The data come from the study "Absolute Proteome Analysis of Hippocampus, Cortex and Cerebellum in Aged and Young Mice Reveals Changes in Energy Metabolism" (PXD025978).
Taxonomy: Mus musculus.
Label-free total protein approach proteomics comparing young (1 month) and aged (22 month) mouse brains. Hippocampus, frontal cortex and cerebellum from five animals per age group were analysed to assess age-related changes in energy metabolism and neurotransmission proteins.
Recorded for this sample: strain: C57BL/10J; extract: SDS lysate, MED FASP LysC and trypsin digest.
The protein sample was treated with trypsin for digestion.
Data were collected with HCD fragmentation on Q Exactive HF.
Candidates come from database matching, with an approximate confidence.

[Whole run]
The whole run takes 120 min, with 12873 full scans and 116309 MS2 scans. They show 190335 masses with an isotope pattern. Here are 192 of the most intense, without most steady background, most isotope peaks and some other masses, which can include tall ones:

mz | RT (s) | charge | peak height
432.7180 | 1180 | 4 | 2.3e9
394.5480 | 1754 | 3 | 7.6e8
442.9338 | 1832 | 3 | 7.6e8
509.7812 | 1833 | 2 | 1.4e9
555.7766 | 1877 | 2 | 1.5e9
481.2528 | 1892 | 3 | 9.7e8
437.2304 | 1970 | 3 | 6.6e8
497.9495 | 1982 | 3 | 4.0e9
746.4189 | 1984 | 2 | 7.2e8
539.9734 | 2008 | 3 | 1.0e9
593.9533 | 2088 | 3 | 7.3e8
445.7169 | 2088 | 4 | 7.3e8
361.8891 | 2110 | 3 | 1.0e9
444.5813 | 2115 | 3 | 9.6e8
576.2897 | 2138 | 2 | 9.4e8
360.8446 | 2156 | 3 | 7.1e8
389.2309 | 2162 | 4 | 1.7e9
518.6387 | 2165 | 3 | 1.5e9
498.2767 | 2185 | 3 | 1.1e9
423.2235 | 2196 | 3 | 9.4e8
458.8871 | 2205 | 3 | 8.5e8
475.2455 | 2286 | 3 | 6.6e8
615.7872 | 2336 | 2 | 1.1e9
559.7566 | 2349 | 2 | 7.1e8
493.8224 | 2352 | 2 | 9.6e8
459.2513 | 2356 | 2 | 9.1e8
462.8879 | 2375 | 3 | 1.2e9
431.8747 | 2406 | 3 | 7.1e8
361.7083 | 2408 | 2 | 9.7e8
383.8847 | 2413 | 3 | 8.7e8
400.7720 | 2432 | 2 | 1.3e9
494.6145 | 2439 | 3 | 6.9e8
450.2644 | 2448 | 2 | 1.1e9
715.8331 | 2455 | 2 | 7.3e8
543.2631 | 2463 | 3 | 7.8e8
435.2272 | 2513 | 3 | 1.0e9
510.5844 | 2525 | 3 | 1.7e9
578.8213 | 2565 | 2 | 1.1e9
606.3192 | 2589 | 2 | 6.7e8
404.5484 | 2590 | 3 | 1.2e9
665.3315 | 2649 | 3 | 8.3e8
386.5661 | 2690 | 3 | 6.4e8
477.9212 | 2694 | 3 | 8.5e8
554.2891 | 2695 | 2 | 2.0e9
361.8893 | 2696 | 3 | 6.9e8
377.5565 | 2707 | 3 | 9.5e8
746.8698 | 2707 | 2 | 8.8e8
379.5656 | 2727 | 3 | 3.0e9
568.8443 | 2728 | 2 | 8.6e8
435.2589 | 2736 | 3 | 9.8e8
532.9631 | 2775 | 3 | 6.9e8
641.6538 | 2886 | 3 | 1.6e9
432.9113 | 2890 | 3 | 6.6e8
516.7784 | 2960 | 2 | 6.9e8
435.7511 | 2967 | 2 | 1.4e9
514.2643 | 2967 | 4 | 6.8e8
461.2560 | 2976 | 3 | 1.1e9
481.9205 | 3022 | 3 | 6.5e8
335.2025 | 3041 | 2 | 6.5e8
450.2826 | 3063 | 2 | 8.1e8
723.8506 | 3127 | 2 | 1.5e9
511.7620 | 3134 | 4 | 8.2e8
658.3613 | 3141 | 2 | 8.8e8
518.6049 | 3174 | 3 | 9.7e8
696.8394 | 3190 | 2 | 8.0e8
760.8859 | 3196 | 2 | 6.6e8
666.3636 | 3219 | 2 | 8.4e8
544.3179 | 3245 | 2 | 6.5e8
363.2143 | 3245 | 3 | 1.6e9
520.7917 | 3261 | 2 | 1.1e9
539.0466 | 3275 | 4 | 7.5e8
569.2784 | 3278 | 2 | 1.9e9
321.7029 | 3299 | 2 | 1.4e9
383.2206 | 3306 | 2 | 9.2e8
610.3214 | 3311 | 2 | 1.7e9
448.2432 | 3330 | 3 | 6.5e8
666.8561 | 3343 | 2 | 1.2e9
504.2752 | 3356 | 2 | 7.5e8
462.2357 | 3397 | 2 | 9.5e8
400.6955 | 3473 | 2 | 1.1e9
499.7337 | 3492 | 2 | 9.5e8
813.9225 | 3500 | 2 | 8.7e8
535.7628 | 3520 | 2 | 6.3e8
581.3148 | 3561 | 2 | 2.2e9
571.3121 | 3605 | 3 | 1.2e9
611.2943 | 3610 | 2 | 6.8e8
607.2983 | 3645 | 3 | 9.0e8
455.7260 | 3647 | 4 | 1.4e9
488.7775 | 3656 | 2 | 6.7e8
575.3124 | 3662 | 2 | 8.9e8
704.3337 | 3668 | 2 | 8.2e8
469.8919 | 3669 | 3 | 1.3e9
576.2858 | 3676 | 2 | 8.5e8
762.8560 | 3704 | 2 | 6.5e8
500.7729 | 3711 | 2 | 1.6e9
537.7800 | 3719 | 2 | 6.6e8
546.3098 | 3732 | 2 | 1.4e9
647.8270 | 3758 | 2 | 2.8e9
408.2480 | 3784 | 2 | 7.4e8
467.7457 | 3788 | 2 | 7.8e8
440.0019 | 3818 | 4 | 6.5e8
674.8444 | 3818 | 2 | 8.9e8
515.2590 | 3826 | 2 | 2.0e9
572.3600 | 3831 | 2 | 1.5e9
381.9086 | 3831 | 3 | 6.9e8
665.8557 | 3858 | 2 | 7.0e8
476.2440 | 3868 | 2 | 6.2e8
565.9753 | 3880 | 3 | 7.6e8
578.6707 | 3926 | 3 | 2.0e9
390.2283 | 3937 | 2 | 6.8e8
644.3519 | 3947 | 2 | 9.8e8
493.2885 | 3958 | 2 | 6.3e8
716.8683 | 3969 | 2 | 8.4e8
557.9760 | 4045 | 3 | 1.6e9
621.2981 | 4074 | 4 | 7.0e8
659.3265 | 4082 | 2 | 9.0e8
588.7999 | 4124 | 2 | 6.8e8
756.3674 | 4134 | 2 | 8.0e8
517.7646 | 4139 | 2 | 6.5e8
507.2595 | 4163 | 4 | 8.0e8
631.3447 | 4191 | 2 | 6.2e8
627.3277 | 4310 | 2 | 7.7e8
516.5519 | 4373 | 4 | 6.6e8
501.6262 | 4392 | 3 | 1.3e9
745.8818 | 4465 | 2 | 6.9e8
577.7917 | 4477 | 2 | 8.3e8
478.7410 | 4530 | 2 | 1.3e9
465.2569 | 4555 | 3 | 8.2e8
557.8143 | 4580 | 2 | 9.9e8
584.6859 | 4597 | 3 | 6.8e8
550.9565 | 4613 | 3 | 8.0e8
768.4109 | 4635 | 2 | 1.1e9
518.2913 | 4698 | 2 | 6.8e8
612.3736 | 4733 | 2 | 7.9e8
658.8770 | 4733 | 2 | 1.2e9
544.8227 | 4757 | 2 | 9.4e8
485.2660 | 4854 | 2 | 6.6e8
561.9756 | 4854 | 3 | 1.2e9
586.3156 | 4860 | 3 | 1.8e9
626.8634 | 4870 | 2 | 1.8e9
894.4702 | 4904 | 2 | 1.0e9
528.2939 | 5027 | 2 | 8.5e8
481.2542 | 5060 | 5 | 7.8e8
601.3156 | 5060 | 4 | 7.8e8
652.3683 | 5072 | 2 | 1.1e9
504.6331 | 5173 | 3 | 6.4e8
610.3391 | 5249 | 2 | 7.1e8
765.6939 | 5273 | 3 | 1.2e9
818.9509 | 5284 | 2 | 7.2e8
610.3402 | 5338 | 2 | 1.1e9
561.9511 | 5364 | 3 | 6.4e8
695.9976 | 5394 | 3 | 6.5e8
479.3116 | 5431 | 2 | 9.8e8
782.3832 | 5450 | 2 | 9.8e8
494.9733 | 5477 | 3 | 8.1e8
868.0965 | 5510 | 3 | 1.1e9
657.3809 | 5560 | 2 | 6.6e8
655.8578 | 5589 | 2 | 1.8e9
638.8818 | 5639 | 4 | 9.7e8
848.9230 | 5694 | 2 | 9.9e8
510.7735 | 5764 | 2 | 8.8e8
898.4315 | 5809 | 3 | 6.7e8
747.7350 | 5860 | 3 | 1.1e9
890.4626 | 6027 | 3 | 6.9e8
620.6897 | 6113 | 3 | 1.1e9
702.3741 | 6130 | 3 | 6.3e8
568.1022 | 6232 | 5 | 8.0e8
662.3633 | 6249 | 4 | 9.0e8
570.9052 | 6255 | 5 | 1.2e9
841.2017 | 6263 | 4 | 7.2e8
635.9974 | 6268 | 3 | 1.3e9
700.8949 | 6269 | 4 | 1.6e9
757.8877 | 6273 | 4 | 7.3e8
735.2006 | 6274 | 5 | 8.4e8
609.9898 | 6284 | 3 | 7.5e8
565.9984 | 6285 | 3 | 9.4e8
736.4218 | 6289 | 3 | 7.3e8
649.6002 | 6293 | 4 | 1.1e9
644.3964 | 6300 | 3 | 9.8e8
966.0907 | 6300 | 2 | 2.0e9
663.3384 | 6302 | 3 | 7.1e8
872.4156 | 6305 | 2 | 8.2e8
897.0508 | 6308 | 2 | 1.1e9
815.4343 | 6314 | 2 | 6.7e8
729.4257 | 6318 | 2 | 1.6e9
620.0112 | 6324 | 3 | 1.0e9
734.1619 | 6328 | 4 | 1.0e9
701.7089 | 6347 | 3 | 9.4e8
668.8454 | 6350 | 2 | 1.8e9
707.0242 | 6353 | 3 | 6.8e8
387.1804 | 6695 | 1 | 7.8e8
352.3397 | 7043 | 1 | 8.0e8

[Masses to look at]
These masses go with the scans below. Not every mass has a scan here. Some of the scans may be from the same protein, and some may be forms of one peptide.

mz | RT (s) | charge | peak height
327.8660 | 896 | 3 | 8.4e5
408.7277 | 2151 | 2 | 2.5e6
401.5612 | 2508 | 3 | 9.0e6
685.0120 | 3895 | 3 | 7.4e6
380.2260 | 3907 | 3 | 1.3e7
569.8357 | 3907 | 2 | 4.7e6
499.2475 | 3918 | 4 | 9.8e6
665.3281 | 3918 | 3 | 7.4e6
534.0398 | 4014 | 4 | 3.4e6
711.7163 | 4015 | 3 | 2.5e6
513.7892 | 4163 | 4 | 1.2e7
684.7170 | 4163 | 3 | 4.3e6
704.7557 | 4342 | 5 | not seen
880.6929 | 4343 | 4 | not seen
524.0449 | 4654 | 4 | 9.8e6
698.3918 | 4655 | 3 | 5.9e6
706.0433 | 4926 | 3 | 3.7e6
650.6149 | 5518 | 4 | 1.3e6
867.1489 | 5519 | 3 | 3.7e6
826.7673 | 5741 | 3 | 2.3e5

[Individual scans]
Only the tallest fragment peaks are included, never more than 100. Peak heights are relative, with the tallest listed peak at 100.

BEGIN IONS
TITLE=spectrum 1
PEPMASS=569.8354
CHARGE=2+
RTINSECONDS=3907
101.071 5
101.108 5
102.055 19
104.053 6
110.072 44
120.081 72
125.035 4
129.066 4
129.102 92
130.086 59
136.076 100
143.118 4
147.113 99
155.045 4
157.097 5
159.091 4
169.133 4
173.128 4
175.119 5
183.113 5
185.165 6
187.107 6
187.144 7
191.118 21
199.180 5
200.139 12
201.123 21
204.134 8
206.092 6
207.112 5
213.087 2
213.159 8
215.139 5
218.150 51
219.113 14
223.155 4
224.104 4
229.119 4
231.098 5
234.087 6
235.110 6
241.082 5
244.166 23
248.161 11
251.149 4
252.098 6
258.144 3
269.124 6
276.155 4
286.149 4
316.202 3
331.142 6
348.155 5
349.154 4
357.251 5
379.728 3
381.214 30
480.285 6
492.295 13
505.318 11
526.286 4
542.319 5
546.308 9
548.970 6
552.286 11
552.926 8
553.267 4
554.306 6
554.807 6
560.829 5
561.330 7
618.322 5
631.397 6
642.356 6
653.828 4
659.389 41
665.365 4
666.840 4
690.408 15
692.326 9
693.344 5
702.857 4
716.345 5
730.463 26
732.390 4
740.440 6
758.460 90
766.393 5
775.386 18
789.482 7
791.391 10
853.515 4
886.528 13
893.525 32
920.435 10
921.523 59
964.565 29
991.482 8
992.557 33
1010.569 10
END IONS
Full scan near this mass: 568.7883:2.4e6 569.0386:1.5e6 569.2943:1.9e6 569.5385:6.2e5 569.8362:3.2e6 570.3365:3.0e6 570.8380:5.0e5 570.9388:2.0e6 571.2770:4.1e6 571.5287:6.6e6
Assignments:
- immonium K, 101.108
- a1, 102.055
- immonium F, 120.081
- y1-H2O, 129.102
- y1-NH3, 130.086
- immonium Y, 136.076
- y1, 147.113
- int LV-CO, 185.165
- y2-H2O, 200.139
- y2-NH3, 201.123
- int YA-CO, 207.112
- int LV, 213.159
- y2, 218.150
- int YA, 235.110
- b2-NH3, 269.124
- b2, 286.149
- b6^2, 379.728
- y3, 381.214
- y4, 480.285
- y8^2, 505.318
- b4, 546.308
- parent-H2O^2, 560.829
- parent-NH3^2, 561.330
- a5, 631.397
- b5-NH3, 642.356
- b5, 659.389
- a6, 730.463
- y6, 740.440
- b6, 758.460
- y7, 853.515
- a7, 893.525
- b7, 921.523
- a8, 964.565
- b8, 992.557
First choice: ERLFLVYAK
Confidence: secure, 99%

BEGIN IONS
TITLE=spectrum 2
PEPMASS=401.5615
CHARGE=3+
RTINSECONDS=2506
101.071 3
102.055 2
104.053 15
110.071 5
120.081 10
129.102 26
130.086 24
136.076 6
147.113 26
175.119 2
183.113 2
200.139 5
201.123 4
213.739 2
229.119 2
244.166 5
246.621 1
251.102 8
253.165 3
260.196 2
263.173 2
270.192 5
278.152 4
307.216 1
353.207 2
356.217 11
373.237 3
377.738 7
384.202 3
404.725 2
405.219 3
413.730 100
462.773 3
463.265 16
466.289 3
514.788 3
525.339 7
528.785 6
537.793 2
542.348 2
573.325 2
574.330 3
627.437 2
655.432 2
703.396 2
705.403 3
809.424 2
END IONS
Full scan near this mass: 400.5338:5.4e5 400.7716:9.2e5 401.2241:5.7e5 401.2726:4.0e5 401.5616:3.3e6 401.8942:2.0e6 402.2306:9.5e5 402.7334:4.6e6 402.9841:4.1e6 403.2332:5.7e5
Assignments:
- immonium M, 104.053
- y1-H2O, 129.102
- y1-NH3, 130.086
- y1, 147.113
- int ID-CO, 201.123
- int ID, 229.119
- y2, 278.152
- b3-NH3, 353.207
- b6^2, 356.217
- b7-H2O^2, 404.725
- b7-NH3^2, 405.219
- b7^2, 413.730
- b8^2, 463.265
- b4-NH3, 466.289
- b9^2, 528.785
- b7-NH3, 809.424
First choice: RRGIIDDVMK
Confidence: probable, 90%

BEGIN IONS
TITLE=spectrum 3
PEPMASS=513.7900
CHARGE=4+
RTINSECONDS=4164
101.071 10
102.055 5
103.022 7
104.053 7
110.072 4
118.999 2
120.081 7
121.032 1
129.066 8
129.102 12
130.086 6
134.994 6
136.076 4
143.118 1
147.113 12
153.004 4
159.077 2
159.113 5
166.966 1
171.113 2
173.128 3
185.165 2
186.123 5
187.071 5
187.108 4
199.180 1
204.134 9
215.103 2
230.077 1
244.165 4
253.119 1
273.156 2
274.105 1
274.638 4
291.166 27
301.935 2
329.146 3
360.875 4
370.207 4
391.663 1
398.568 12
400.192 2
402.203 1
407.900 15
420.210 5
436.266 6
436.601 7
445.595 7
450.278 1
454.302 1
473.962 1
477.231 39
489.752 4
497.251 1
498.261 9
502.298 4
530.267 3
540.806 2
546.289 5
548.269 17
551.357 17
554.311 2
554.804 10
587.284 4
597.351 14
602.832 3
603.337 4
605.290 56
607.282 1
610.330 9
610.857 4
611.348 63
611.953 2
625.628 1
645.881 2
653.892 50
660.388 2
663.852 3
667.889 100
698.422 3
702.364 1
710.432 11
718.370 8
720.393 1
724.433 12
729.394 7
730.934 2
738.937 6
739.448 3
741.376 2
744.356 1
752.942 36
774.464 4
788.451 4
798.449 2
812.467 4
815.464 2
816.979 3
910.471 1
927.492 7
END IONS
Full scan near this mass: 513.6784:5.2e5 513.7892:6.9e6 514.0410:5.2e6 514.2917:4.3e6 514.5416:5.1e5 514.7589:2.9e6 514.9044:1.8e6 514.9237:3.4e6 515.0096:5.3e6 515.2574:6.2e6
Assignments:
- immonium Q, 101.071
- immonium E, 102.055
- immonium H, 110.072
- int GA, 129.066
- y1-H2O, 129.102
- y1-NH3, 130.086
- immonium Y, 136.076
- int LG-CO, 143.118
- y1, 147.113
- int GE-CO, 159.077
- int LG, 171.113
- y2-H2O, 186.123
- int GE, 187.071
- y2-NH3, 187.108
- y2, 204.134
- y3-H2O, 273.156
- int GES, 274.105
- y6^2, 274.638
- y3, 291.166
- b9^3, 370.207
- y4-H2O, 402.203
- b10^3, 407.900
- y4, 420.210
- b11^3, 445.595
- y5, 477.231
- b8-NH3^2, 489.752
- b8^2, 498.261
- b13^3, 502.298
- b4, 530.267
- b9-NH3^2, 546.289
- y6, 548.269
- b9^2, 554.804
- y7-H2O, 587.284
- b10-NH3^2, 602.832
- b10-NH3^2 13C, 603.337
- y7, 605.290
- b10^2, 611.348
- b11^2, 667.889
- b6, 702.364
- y8, 718.370
- b12^2, 724.433
- b13^2, 752.942
- b15^2, 816.979
First choice: [Gln->pyro-Glu]-QVYRATHRLLLLGAGESGK
Confidence: secure, 99%

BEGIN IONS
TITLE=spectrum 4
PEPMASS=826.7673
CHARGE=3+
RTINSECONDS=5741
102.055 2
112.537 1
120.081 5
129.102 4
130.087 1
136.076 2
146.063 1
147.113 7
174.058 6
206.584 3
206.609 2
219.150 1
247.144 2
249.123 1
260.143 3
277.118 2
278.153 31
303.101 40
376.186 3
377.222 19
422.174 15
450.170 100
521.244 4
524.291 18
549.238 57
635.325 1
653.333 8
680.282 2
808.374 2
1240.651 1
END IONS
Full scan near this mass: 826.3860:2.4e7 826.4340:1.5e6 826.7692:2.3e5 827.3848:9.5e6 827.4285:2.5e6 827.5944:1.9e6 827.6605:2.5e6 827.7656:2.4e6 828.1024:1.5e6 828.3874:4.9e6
Assignments: no assignments
First choice: no peptide assigned

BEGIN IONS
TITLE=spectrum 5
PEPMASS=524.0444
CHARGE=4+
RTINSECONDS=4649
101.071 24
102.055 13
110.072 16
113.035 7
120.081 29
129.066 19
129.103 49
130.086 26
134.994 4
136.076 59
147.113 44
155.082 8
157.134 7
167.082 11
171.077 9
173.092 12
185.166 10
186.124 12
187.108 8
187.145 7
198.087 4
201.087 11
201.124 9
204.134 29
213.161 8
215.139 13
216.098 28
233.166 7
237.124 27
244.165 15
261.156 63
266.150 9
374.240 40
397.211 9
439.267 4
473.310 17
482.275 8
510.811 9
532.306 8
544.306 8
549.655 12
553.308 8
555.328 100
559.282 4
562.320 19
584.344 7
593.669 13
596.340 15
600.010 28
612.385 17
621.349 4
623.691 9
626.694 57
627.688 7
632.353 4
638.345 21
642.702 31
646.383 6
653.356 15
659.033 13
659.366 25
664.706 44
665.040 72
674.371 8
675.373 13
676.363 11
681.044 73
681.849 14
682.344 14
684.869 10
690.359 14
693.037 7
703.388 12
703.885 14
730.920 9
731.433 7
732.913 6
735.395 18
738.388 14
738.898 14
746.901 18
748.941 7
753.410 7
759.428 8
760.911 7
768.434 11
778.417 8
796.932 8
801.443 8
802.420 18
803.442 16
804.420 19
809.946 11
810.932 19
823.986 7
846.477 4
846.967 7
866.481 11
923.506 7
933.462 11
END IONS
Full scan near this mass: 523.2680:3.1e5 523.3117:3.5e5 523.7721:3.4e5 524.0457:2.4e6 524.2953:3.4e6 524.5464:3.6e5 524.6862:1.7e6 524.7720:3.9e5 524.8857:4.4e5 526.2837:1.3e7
Assignments:
- immonium Q, 101.071
- y1-H2O, 129.103
- y1-NH3, 130.086
- immonium Y, 136.076
- y1, 147.113
- y2-H2O, 186.124
- y2-NH3, 187.108
- b2-H2O, 198.087
- y2, 204.134
- b2, 216.098
- y3, 261.156
- y4, 374.240
- y8^2, 439.267
- y5, 473.310
- y14^3, 555.328
- y6-NH3, 584.344
- y15^3, 593.669
- y16^3, 626.694
- y17^3, 664.706
- y17^3 13C, 665.040
- int PTRRY, 674.371
- b11-NH3^2, 681.849
- b11-NH3^2 13C, 682.344
- b11^2, 690.359
- b12-NH3^2, 738.388
- b12^2, 746.901
- b13-NH3^2, 802.420
- b13^2, 810.932
First choice: TNVDPTRRYLYLQVLGGK
Confidence: secure, 99%

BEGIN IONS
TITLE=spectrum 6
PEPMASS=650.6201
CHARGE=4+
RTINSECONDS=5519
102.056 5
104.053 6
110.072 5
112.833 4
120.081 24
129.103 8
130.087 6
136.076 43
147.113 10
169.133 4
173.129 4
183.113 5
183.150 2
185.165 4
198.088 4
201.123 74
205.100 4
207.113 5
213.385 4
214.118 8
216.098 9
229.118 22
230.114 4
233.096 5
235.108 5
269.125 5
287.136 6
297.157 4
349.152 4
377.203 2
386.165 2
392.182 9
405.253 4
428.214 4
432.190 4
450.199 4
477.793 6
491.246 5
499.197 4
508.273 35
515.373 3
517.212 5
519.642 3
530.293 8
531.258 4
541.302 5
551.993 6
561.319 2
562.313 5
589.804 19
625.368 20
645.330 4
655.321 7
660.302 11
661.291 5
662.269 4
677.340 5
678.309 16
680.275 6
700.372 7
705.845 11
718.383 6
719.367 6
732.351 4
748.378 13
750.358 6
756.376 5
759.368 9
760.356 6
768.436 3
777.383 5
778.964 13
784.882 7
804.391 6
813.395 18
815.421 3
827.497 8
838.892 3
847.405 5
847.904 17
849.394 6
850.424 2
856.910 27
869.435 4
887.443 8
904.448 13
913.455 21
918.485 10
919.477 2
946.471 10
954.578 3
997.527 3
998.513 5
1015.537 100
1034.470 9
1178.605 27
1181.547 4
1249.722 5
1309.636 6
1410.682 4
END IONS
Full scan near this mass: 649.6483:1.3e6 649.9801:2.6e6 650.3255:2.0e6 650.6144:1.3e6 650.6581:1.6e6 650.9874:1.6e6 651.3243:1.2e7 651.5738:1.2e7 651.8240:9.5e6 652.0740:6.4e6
Assignments:
- immonium E, 102.056
- immonium M, 104.053
- y1-H2O, 129.103
- y1-NH3, 130.087
- y1, 147.113
- a2, 169.133
- y8^2, 477.793
- y4, 515.373
- y14^3, 519.642
- y15^3, 551.993
- y11^2, 625.368
- b7-H2O, 700.372
- b7, 718.383
- y14^2, 778.964
- b8, 815.421
- y15^2, 827.497
- b9, 946.471
- y8, 954.578
- y11, 1249.722
First choice: VPPPPETPMPPPLPPTPDQVIVRK
Confidence: probable, 90%
Likely interfering peptide: DLYANTVLSGGTTMYPGIADRMQK, 4+, precursor 651.32. Ions: b2 229.118, b3 392.182, y4 562.313, y5 677.340, b6 678.309, y6 748.378, b7 777.383, y8 918.485, y9 1015.537, y10 1178.605, y11 1309.636, y12 1410.682

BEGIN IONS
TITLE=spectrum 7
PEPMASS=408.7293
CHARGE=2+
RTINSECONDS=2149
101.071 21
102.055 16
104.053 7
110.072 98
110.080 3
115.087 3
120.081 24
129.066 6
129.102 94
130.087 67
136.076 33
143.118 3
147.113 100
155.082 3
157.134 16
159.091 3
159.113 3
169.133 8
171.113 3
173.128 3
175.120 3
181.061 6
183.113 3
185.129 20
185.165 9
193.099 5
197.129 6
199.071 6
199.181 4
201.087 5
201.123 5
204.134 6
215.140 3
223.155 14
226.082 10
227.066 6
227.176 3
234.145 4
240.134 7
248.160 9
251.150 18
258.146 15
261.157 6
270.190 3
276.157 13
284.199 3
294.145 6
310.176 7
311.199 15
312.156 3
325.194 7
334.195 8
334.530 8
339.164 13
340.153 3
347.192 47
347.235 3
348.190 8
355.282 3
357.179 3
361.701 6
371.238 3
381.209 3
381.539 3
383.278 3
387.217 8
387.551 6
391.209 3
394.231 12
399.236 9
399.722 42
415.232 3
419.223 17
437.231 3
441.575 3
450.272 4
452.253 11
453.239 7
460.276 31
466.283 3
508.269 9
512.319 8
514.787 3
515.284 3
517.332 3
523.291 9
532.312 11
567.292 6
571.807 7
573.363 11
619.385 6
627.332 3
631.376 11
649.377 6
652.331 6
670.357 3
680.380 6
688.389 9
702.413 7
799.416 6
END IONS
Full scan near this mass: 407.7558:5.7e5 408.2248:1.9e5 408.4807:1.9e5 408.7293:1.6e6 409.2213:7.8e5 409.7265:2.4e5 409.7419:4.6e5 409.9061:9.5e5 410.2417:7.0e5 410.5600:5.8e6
Assignments:
- a1, 101.071
- immonium E, 102.055
- y1-H2O, 129.102
- y1-NH3, 130.087
- y1, 147.113
- b2-H2O, 226.082
- b2-NH3, 227.066
- y2-H2O, 258.146
- y2, 276.157
- b3-H2O, 339.164
- b3-NH3, 340.153
- y3, 347.192
- b3, 357.179
- parent-H2O^2, 399.722
- b4-H2O, 452.253
- b4-NH3, 453.239
- y4, 460.276
- b5-H2O, 523.291
- y5, 573.363
- b6-H2O, 652.331
- y6, 688.389
First choice: QDLLAEK
Confidence: secure, 98%

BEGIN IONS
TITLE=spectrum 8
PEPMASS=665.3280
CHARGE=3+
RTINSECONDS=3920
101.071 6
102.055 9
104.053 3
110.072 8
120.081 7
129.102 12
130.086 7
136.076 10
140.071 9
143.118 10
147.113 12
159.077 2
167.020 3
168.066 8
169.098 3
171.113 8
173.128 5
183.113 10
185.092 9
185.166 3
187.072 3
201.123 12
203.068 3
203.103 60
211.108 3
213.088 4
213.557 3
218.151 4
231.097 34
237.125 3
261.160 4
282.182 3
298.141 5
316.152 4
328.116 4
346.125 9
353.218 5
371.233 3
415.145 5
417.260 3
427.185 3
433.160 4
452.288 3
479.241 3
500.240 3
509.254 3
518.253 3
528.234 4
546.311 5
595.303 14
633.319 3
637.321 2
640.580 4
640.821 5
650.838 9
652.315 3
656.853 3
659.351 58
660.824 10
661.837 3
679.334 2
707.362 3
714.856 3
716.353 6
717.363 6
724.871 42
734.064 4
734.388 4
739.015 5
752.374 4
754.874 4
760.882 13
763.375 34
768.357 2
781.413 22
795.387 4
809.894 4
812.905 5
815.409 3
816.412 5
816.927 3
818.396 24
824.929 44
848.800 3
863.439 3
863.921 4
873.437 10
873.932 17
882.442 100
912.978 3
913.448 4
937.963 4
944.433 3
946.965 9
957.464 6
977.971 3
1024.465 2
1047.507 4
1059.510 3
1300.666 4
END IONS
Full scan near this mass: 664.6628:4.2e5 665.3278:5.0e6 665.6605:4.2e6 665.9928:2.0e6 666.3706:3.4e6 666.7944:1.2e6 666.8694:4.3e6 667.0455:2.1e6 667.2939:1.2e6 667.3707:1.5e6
Assignments:
- immonium E, 102.055
- immonium M, 104.053
- immonium F, 120.081
- y1-H2O, 129.102
- y1-NH3, 130.086
- y1, 147.113
- int SL-CO, 173.128
- int SL-H2O, 183.113
- int SL, 201.123
- int DS, 203.068
- a2, 203.103
- b2-H2O, 213.088
- b2, 231.097
- int FL, 261.160
- int DSL-H2O, 298.141
- int DSL, 316.152
- b3-H2O, 328.116
- b3, 346.125
- b4-H2O, 415.145
- y3, 417.260
- b4, 433.160
- b5-H2O, 528.234
- y10-NH3^2, 650.838
- y10^2, 659.351
- y11-NH3^2, 716.353
- y11^2, 724.871
- y12^2, 781.413
- y13-NH3^2, 816.412
- y13^2, 824.929
- y14-H2O^2, 873.437
- y14-NH3^2, 873.932
- y14^2, 882.442
- y15-H2O^2, 937.963
- y15^2, 946.965
- y10-NH3, 1300.666
First choice: TEDSLMPEEEFLRRNK
Confidence: secure, 99%

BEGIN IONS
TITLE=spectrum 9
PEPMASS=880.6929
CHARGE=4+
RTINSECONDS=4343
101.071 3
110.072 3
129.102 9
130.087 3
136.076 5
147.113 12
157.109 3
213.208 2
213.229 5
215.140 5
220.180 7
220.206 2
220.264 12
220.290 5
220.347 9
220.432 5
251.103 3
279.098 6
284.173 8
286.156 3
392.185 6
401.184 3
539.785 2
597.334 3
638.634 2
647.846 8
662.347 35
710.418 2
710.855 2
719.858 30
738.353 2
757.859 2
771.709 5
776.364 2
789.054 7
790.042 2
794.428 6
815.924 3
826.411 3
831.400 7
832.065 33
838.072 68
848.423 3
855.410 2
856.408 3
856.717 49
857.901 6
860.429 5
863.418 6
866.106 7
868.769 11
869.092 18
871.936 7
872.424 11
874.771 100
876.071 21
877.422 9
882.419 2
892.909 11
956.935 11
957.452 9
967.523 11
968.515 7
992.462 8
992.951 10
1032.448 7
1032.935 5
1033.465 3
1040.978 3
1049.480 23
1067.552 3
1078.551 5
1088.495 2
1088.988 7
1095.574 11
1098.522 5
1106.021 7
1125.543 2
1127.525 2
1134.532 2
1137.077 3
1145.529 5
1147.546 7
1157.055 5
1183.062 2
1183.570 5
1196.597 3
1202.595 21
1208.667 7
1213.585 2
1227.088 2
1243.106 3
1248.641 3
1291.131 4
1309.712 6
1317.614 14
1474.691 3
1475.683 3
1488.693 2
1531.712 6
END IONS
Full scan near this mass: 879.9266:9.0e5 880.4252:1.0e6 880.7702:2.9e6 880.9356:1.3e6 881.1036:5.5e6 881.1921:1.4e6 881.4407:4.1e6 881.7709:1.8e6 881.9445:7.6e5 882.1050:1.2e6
Assignments:
- immonium Q, 101.071
- immonium H, 110.072
- y1-H2O, 129.102
- y1-NH3, 130.087
- y1, 147.113
- y2, 284.173
- y9-NH3^2, 539.785
- y5, 597.334
- y6, 710.418
- b14^2, 757.859
- b17^2, 892.909
- b18^2, 956.935
- y8, 967.523
- b19^2, 992.462
- b20-NH3^2, 1040.978
- b20^2, 1049.480
- y19^2, 1067.552
- y9-NH3, 1078.551
- y9, 1095.574
- b21^2, 1106.021
- b22-H2O^2, 1147.546
- y10, 1208.667
- y11, 1309.712
First choice: VTWDGHSGSMARTQQAAQANITLQEQIEAIHK
Confidence: probable, 90%

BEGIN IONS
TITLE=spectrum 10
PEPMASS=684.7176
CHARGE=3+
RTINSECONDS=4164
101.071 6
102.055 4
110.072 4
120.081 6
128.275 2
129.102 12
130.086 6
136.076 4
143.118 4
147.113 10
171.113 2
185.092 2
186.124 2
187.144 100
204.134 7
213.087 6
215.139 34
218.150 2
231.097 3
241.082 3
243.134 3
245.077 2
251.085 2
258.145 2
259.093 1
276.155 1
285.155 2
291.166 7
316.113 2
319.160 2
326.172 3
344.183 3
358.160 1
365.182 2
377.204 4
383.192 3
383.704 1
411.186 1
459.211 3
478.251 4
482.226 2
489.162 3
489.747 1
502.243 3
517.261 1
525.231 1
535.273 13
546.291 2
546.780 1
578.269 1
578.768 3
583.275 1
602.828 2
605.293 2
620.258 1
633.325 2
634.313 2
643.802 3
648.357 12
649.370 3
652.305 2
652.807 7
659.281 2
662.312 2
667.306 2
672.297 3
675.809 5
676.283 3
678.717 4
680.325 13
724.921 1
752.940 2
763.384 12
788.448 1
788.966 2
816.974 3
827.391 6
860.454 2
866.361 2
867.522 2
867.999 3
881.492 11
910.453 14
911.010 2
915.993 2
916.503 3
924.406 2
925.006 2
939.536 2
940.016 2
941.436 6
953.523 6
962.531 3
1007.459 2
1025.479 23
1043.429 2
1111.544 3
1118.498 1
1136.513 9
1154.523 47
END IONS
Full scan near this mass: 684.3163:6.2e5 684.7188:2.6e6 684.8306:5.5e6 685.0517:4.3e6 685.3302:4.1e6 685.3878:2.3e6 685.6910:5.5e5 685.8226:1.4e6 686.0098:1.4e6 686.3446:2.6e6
The same neutral mass as scan 3, in a different charge state and at about the same time. Recurring here: scan 3's b13^2, b15^2, y1, y2, y3 and y7.
Assignments:
- immonium Q, 101.071
- immonium E, 102.055
- immonium H, 110.072
- y1-H2O, 129.102
- y1-NH3, 130.086
- immonium Y, 136.076
- y1, 147.113
- y2-H2O, 186.124
- y2, 204.134
- y3, 291.166
- b8-NH3^2, 489.747
- b9-NH3^2, 546.291
- b10-NH3^2, 602.828
- y7, 605.293
- parent-H2O^3, 678.717
- b13^2, 752.940
- b15^2, 816.974
- b16^2, 881.492
- b17-H2O^2, 915.993
- b17-NH3^2, 916.503
- b17^2, 925.006
- b18^2, 953.523
First choice: [Gln->pyro-Glu]-QVYRATHRLLLLGAGESGK
Confidence: probable, 90%
Likely interfering peptide: TLEDFDLGTTEK, 2+, precursor 684.83. Ions: b2 215.139, y2 276.155, b3 344.183, y3 377.204, b4 459.211, y4 478.251, y5 535.273, y6 648.357, y7 763.384, y8 910.453, y9 1025.479, y10 1154.523

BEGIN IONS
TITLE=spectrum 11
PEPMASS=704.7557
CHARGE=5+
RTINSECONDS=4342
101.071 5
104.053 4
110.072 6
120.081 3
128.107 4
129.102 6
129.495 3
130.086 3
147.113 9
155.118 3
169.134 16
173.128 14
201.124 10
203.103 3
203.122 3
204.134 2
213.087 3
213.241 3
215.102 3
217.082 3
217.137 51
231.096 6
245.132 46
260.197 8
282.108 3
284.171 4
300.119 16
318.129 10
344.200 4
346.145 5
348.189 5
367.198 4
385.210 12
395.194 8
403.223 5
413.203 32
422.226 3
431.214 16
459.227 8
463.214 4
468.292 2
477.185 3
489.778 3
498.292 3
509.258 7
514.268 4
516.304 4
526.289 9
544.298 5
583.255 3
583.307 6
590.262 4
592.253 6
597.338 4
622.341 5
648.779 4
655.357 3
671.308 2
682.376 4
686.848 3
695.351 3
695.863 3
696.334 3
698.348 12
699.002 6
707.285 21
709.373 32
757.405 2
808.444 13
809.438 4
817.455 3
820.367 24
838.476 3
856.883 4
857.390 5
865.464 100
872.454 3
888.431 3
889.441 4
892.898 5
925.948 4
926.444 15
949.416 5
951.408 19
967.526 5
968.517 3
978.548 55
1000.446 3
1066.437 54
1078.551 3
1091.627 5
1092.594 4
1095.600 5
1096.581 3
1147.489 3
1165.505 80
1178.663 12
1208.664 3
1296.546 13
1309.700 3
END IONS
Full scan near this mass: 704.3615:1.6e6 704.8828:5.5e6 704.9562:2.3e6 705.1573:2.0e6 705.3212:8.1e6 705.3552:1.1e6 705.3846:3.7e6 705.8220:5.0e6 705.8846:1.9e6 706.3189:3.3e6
The same neutral mass as scan 9, at another charge and at about the same time. Shared peaks include scan 9's b17^2, y1, y2, y5, y8, y10 and y11.
Assignments:
- immonium Q, 101.071
- immonium M, 104.053
- immonium H, 110.072
- y1-H2O, 129.102
- y1-NH3, 130.086
- y1, 147.113
- a2, 173.128
- b2, 201.124
- y2, 284.171
- y4, 468.292
- y5, 597.338
- y11^2, 655.357
- y7, 838.476
- b16^2, 857.390
- b17^2, 892.898
- y8, 967.526
- y9-NH3, 1078.551
- y10, 1208.664
- y11, 1309.700
First choice: VTWDGHSGSMARTQQAAQANITLQEQIEAIHK
Confidence: probable, 90%
Likely interfering peptide: ETSIIGVSLSSSTK, 2+, precursor 704.88. Ions: b2 231.096, b3 318.129, y4 422.226, b4 431.214, y5 509.258, b5 544.298, y6 622.341, y7 709.373, y8 808.444, y9 865.464, y10 978.548, y11 1091.627, y12 1178.663

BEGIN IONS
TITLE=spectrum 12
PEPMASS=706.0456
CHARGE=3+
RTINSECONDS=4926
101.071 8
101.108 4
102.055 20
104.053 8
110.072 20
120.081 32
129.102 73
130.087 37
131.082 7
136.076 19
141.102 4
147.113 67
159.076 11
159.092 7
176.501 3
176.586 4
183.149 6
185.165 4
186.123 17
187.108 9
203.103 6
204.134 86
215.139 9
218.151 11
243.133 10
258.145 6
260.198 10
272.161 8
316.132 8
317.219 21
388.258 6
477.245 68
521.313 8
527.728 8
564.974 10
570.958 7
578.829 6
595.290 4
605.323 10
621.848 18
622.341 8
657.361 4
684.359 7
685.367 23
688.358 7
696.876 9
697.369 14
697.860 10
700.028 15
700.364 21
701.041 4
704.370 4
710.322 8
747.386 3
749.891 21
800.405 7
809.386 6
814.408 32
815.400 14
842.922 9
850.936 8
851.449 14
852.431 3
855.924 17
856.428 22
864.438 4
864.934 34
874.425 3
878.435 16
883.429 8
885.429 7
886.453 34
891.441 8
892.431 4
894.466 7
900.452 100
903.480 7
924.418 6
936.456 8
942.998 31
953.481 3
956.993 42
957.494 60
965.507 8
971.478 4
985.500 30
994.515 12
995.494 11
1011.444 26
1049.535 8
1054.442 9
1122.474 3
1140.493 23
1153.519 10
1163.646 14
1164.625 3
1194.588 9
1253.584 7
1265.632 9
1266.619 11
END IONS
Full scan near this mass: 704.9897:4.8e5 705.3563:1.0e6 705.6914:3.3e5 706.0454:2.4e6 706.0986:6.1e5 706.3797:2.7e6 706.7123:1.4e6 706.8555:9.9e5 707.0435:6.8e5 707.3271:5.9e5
Assignments:
- immonium Q, 101.071
- immonium K, 101.108
- immonium E, 102.055
- immonium F, 120.081
- y1-H2O, 129.102
- y1-NH3, 130.087
- y1, 147.113
- y2-H2O, 186.123
- y2-NH3, 187.108
- y2, 204.134
- y3, 317.219
- y4, 388.258
- b8^2, 477.245
- b12^2, 685.367
- parent-NH3^3, 700.364
- y7, 747.386
- b13^2, 749.891
- b14^2, 814.408
- b15-H2O^2, 855.924
- b15-NH3^2, 856.428
- b15^2, 864.934
- y9-NH3, 886.453
- b16-H2O^2, 891.441
- b16^2, 900.452
- y9, 903.480
- b8-NH3, 936.456
- b8, 953.481
- b17^2, 956.993
- b17^2 13C, 957.494
- b18^2, 985.500
- b9-NH3, 1049.535
First choice: [Gln->pyro-Glu]-QLAERRTDIFGVEETAIGK
Confidence: probable, 90%

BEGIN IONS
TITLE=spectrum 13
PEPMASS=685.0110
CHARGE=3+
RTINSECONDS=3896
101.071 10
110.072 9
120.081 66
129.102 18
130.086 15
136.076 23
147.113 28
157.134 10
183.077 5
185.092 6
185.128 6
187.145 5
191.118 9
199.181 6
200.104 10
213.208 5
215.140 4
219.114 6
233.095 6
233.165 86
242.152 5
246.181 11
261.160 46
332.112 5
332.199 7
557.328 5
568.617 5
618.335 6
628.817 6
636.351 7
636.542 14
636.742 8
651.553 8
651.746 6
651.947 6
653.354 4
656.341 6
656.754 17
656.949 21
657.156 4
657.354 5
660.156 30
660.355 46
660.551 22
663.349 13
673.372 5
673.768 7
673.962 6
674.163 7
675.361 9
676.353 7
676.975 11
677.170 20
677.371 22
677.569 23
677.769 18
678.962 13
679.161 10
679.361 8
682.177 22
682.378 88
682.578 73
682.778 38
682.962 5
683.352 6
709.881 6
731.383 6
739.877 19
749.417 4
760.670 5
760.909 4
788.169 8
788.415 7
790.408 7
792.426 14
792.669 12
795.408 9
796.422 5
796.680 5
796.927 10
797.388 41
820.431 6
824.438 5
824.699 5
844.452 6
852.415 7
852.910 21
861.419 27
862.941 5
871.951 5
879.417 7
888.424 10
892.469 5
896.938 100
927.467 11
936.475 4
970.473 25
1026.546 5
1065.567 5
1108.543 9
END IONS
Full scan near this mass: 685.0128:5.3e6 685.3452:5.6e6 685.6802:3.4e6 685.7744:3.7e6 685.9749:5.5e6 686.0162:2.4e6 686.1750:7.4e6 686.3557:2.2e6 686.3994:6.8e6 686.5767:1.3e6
Assignments:
- immonium Q, 101.071
- immonium F, 120.081
- y1-H2O, 129.102
- y1-NH3, 130.086
- immonium Y, 136.076
- y1, 147.113
- a2, 233.165
- y2, 246.181
- b2, 261.160
- b3, 332.199
- y11^2, 618.335
- y12^2, 675.361
- y13^2, 739.877
- y7, 795.408
- y14^2, 797.388
- y15-H2O^2, 852.415
- y15-NH3^2, 852.910
- y15^2, 861.419
- y16-NH3^2, 888.424
- y16^2, 896.938
- y17^2, 970.473
First choice: IFAQDENGINRPVCSYVK
Confidence: secure, 99%

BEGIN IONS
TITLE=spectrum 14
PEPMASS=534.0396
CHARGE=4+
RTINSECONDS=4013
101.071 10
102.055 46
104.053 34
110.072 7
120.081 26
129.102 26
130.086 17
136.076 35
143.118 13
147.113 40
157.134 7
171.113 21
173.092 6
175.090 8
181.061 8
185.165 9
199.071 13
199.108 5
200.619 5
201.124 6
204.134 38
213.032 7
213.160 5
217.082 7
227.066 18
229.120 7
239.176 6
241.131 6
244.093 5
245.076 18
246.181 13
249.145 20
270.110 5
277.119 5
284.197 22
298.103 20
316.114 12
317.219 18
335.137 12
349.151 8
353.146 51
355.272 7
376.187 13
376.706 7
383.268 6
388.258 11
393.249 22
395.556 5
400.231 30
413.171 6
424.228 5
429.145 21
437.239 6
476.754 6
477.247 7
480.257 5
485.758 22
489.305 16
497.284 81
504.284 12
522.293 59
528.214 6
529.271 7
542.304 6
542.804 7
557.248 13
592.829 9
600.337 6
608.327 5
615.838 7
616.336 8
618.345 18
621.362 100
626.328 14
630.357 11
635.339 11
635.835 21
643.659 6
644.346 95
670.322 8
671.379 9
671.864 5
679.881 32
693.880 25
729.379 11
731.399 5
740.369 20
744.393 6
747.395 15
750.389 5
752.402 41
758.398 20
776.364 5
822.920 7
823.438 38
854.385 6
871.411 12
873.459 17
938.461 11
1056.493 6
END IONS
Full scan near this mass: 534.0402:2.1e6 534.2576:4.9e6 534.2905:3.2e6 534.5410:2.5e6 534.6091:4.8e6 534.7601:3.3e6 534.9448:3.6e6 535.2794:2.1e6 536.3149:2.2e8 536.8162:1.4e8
Against scan 12, the neutral mass is about 17.01 Da heavier. Shared peaks include that scan's y1, y2, y3, y4 and y7. Moved by the same mass, divided by the ion's charge: scan 12's b8^2 to 485.758, b12^2 to 693.880, b13^2 to 758.398, b14^2 to 822.920, b15^2 to 873.459.
Assignments:
- a1, 101.071
- immonium E, 102.055
- immonium F, 120.081
- y1-H2O, 129.102
- y1-NH3, 130.086
- y1, 147.113
- y2, 204.134
- y3, 317.219
- int DIF, 376.187
- y4, 388.258
- b8-H2O^2, 476.754
- b8-NH3^2, 477.247
- b8^2, 485.758
- y5, 489.305
- b9^2, 542.304
- b9^2 13C, 542.804
- y6-H2O, 600.337
- b10^2, 615.838
- b10^2 13C, 616.336
- y6, 618.345
- b11-H2O^2, 635.339
- b11-NH3^2, 635.835
- b11^2, 644.346
- b12^2, 693.880
- y7-H2O, 729.379
- y7, 747.395
- b13^2, 758.398
- b14^2, 822.920
- b15^2, 873.459
First choice: QLAERRTDIFGVEETAIGK
Confidence: secure, 99%
Likely interfering peptide: VALVYGQMNEPPGAR, 3+, precursor 534.61. Ions: b2 171.113, b3 284.197, b4 383.268, y4 400.231, y5 497.284, y6 626.328, y7 740.369, y8 871.411, y10 1056.493

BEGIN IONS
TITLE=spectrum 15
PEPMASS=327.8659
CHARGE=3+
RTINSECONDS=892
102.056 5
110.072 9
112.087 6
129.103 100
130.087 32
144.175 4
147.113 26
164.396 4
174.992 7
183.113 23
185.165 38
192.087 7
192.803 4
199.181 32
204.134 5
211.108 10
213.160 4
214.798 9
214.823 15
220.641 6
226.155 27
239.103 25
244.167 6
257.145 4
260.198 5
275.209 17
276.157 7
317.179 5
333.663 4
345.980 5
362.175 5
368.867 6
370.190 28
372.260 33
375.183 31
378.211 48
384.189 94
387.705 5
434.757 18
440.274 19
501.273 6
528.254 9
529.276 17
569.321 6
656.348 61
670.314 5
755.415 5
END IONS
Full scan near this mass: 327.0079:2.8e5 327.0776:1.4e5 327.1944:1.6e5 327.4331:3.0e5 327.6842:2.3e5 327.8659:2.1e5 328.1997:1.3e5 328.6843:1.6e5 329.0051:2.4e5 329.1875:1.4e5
Assignments:
- immonium E, 102.056
- immonium H, 110.072
- immonium R-NH3, 112.087
- y1-H2O, 129.103
- y1-NH3, 130.087
- y1, 147.113
- a2, 199.181
- y3^2, 220.641
- y4-H2O^2, 276.157
- y6^2, 378.211
- y7^2, 434.757
- y3, 440.274
- y4, 569.321
- y5, 656.348
- y6, 755.415
First choice: LLVSEHRK
Confidence: secure, 99%

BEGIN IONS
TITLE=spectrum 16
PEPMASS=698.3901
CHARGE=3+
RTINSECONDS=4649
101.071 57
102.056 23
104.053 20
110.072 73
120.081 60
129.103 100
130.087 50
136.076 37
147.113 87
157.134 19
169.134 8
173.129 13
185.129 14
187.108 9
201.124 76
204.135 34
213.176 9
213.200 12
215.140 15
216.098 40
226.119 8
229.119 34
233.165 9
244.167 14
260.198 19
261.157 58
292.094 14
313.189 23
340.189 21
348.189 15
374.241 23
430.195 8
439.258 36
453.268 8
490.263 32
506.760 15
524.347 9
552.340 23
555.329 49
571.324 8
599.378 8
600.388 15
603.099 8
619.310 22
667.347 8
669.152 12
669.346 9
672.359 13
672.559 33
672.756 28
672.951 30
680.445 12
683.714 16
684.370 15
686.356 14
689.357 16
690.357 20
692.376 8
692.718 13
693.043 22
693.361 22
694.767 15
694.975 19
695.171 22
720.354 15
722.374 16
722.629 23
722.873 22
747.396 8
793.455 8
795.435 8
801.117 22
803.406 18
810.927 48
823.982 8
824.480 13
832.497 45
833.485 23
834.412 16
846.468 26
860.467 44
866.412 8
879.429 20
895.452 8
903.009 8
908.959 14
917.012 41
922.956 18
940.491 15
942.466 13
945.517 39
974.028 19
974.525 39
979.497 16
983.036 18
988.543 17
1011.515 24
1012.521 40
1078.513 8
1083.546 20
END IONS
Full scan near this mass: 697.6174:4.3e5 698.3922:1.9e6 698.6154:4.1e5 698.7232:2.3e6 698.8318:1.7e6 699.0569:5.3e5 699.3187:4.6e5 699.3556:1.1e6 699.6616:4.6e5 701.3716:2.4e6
The same neutral mass as scan 5, at another charge and at about the same time. The peaks in common include that scan's b2, b11^2, b13^2, y1, y2, y3, y4 and y8^2.
Assignments:
- immonium Q, 101.071
- y1-H2O, 129.103
- y1-NH3, 130.087
- immonium Y, 136.076
- y1, 147.113
- y2-NH3, 187.108
- y2, 204.135
- b2, 216.098
- y3, 261.157
- y4, 374.241
- b4, 430.195
- y8^2, 439.258
- b11^2, 690.357
- parent-H2O^3, 692.376
- parent-NH3^3, 692.718
- b13^2, 810.927
- y14-NH3^2, 823.982
- y14-NH3^2 13C, 824.480
- y14^2, 832.497
- b14^2, 860.467
- b15^2, 917.012
- b8, 940.491
- b16^2, 945.517
- b17^2, 974.028
- b17^2 13C, 974.525
First choice: TNVDPTRRYLYLQVLGGK
Confidence: secure, 99%

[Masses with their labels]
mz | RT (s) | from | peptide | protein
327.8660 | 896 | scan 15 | LLVSEHRK | Cep76
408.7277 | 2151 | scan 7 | QDLLAEK | Gnas
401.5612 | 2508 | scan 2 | RRGIIDDVMK | Cep76
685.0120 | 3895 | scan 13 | IFAQDENGINRPVCSYVK | Cep76
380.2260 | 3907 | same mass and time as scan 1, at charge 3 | ERLFLVYAK | Cep76
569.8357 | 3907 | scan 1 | ERLFLVYAK | Cep76
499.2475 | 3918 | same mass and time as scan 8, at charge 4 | TEDSLMPEEEFLRRNK | Sf3a1
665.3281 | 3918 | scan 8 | TEDSLMPEEEFLRRNK | Sf3a1
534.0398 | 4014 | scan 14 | QLAERRTDIFGVEETAIGK | Sf3a1
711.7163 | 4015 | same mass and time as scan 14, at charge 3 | QLAERRTDIFGVEETAIGK | Sf3a1
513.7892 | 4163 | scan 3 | [Gln->pyro-Glu]-QVYRATHRLLLLGAGESGK | Gnas
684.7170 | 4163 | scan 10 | [Gln->pyro-Glu]-QVYRATHRLLLLGAGESGK | Gnas
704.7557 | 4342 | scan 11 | VTWDGHSGSMARTQQAAQANITLQEQIEAIHK | Sf3a1
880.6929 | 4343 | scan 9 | VTWDGHSGSMARTQQAAQANITLQEQIEAIHK | Sf3a1
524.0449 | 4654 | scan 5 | TNVDPTRRYLYLQVLGGK | Cep76
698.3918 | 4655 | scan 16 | TNVDPTRRYLYLQVLGGK | Cep76
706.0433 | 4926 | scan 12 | [Gln->pyro-Glu]-QLAERRTDIFGVEETAIGK | Sf3a1
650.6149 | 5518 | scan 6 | VPPPPETPMPPPLPPTPDQVIVRK | Sf3a1
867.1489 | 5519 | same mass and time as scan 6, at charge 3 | VPPPPETPMPPPLPPTPDQVIVRK | Sf3a1
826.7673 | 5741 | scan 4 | no label | -

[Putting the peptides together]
- Scans 1, 2, 5, 13, 15 and 16: 5 peptides of Centrosomal protein of 76 kDa (Cep76, Q0VEJ0). These scans cover residues 58-67, 99-116, 280-288, 308-325 and 534-541 of its 659 residues.
- Scans 3, 7 and 10: 2 peptides of Guanine nucleotide-binding protein G(s) subunit alpha isoforms short (Gnas, P63094). These scans cover residues 35-53 and 294-300 of its 394 residues.
- Scans 6, 8, 9, 11, 12 and 14: 4 peptides of Splicing factor 3A subunit 1 (Sf3a1, Q8K4Z5). These scans cover residues 366-389, 466-484, 498-529 and 685-700 of its 791 residues.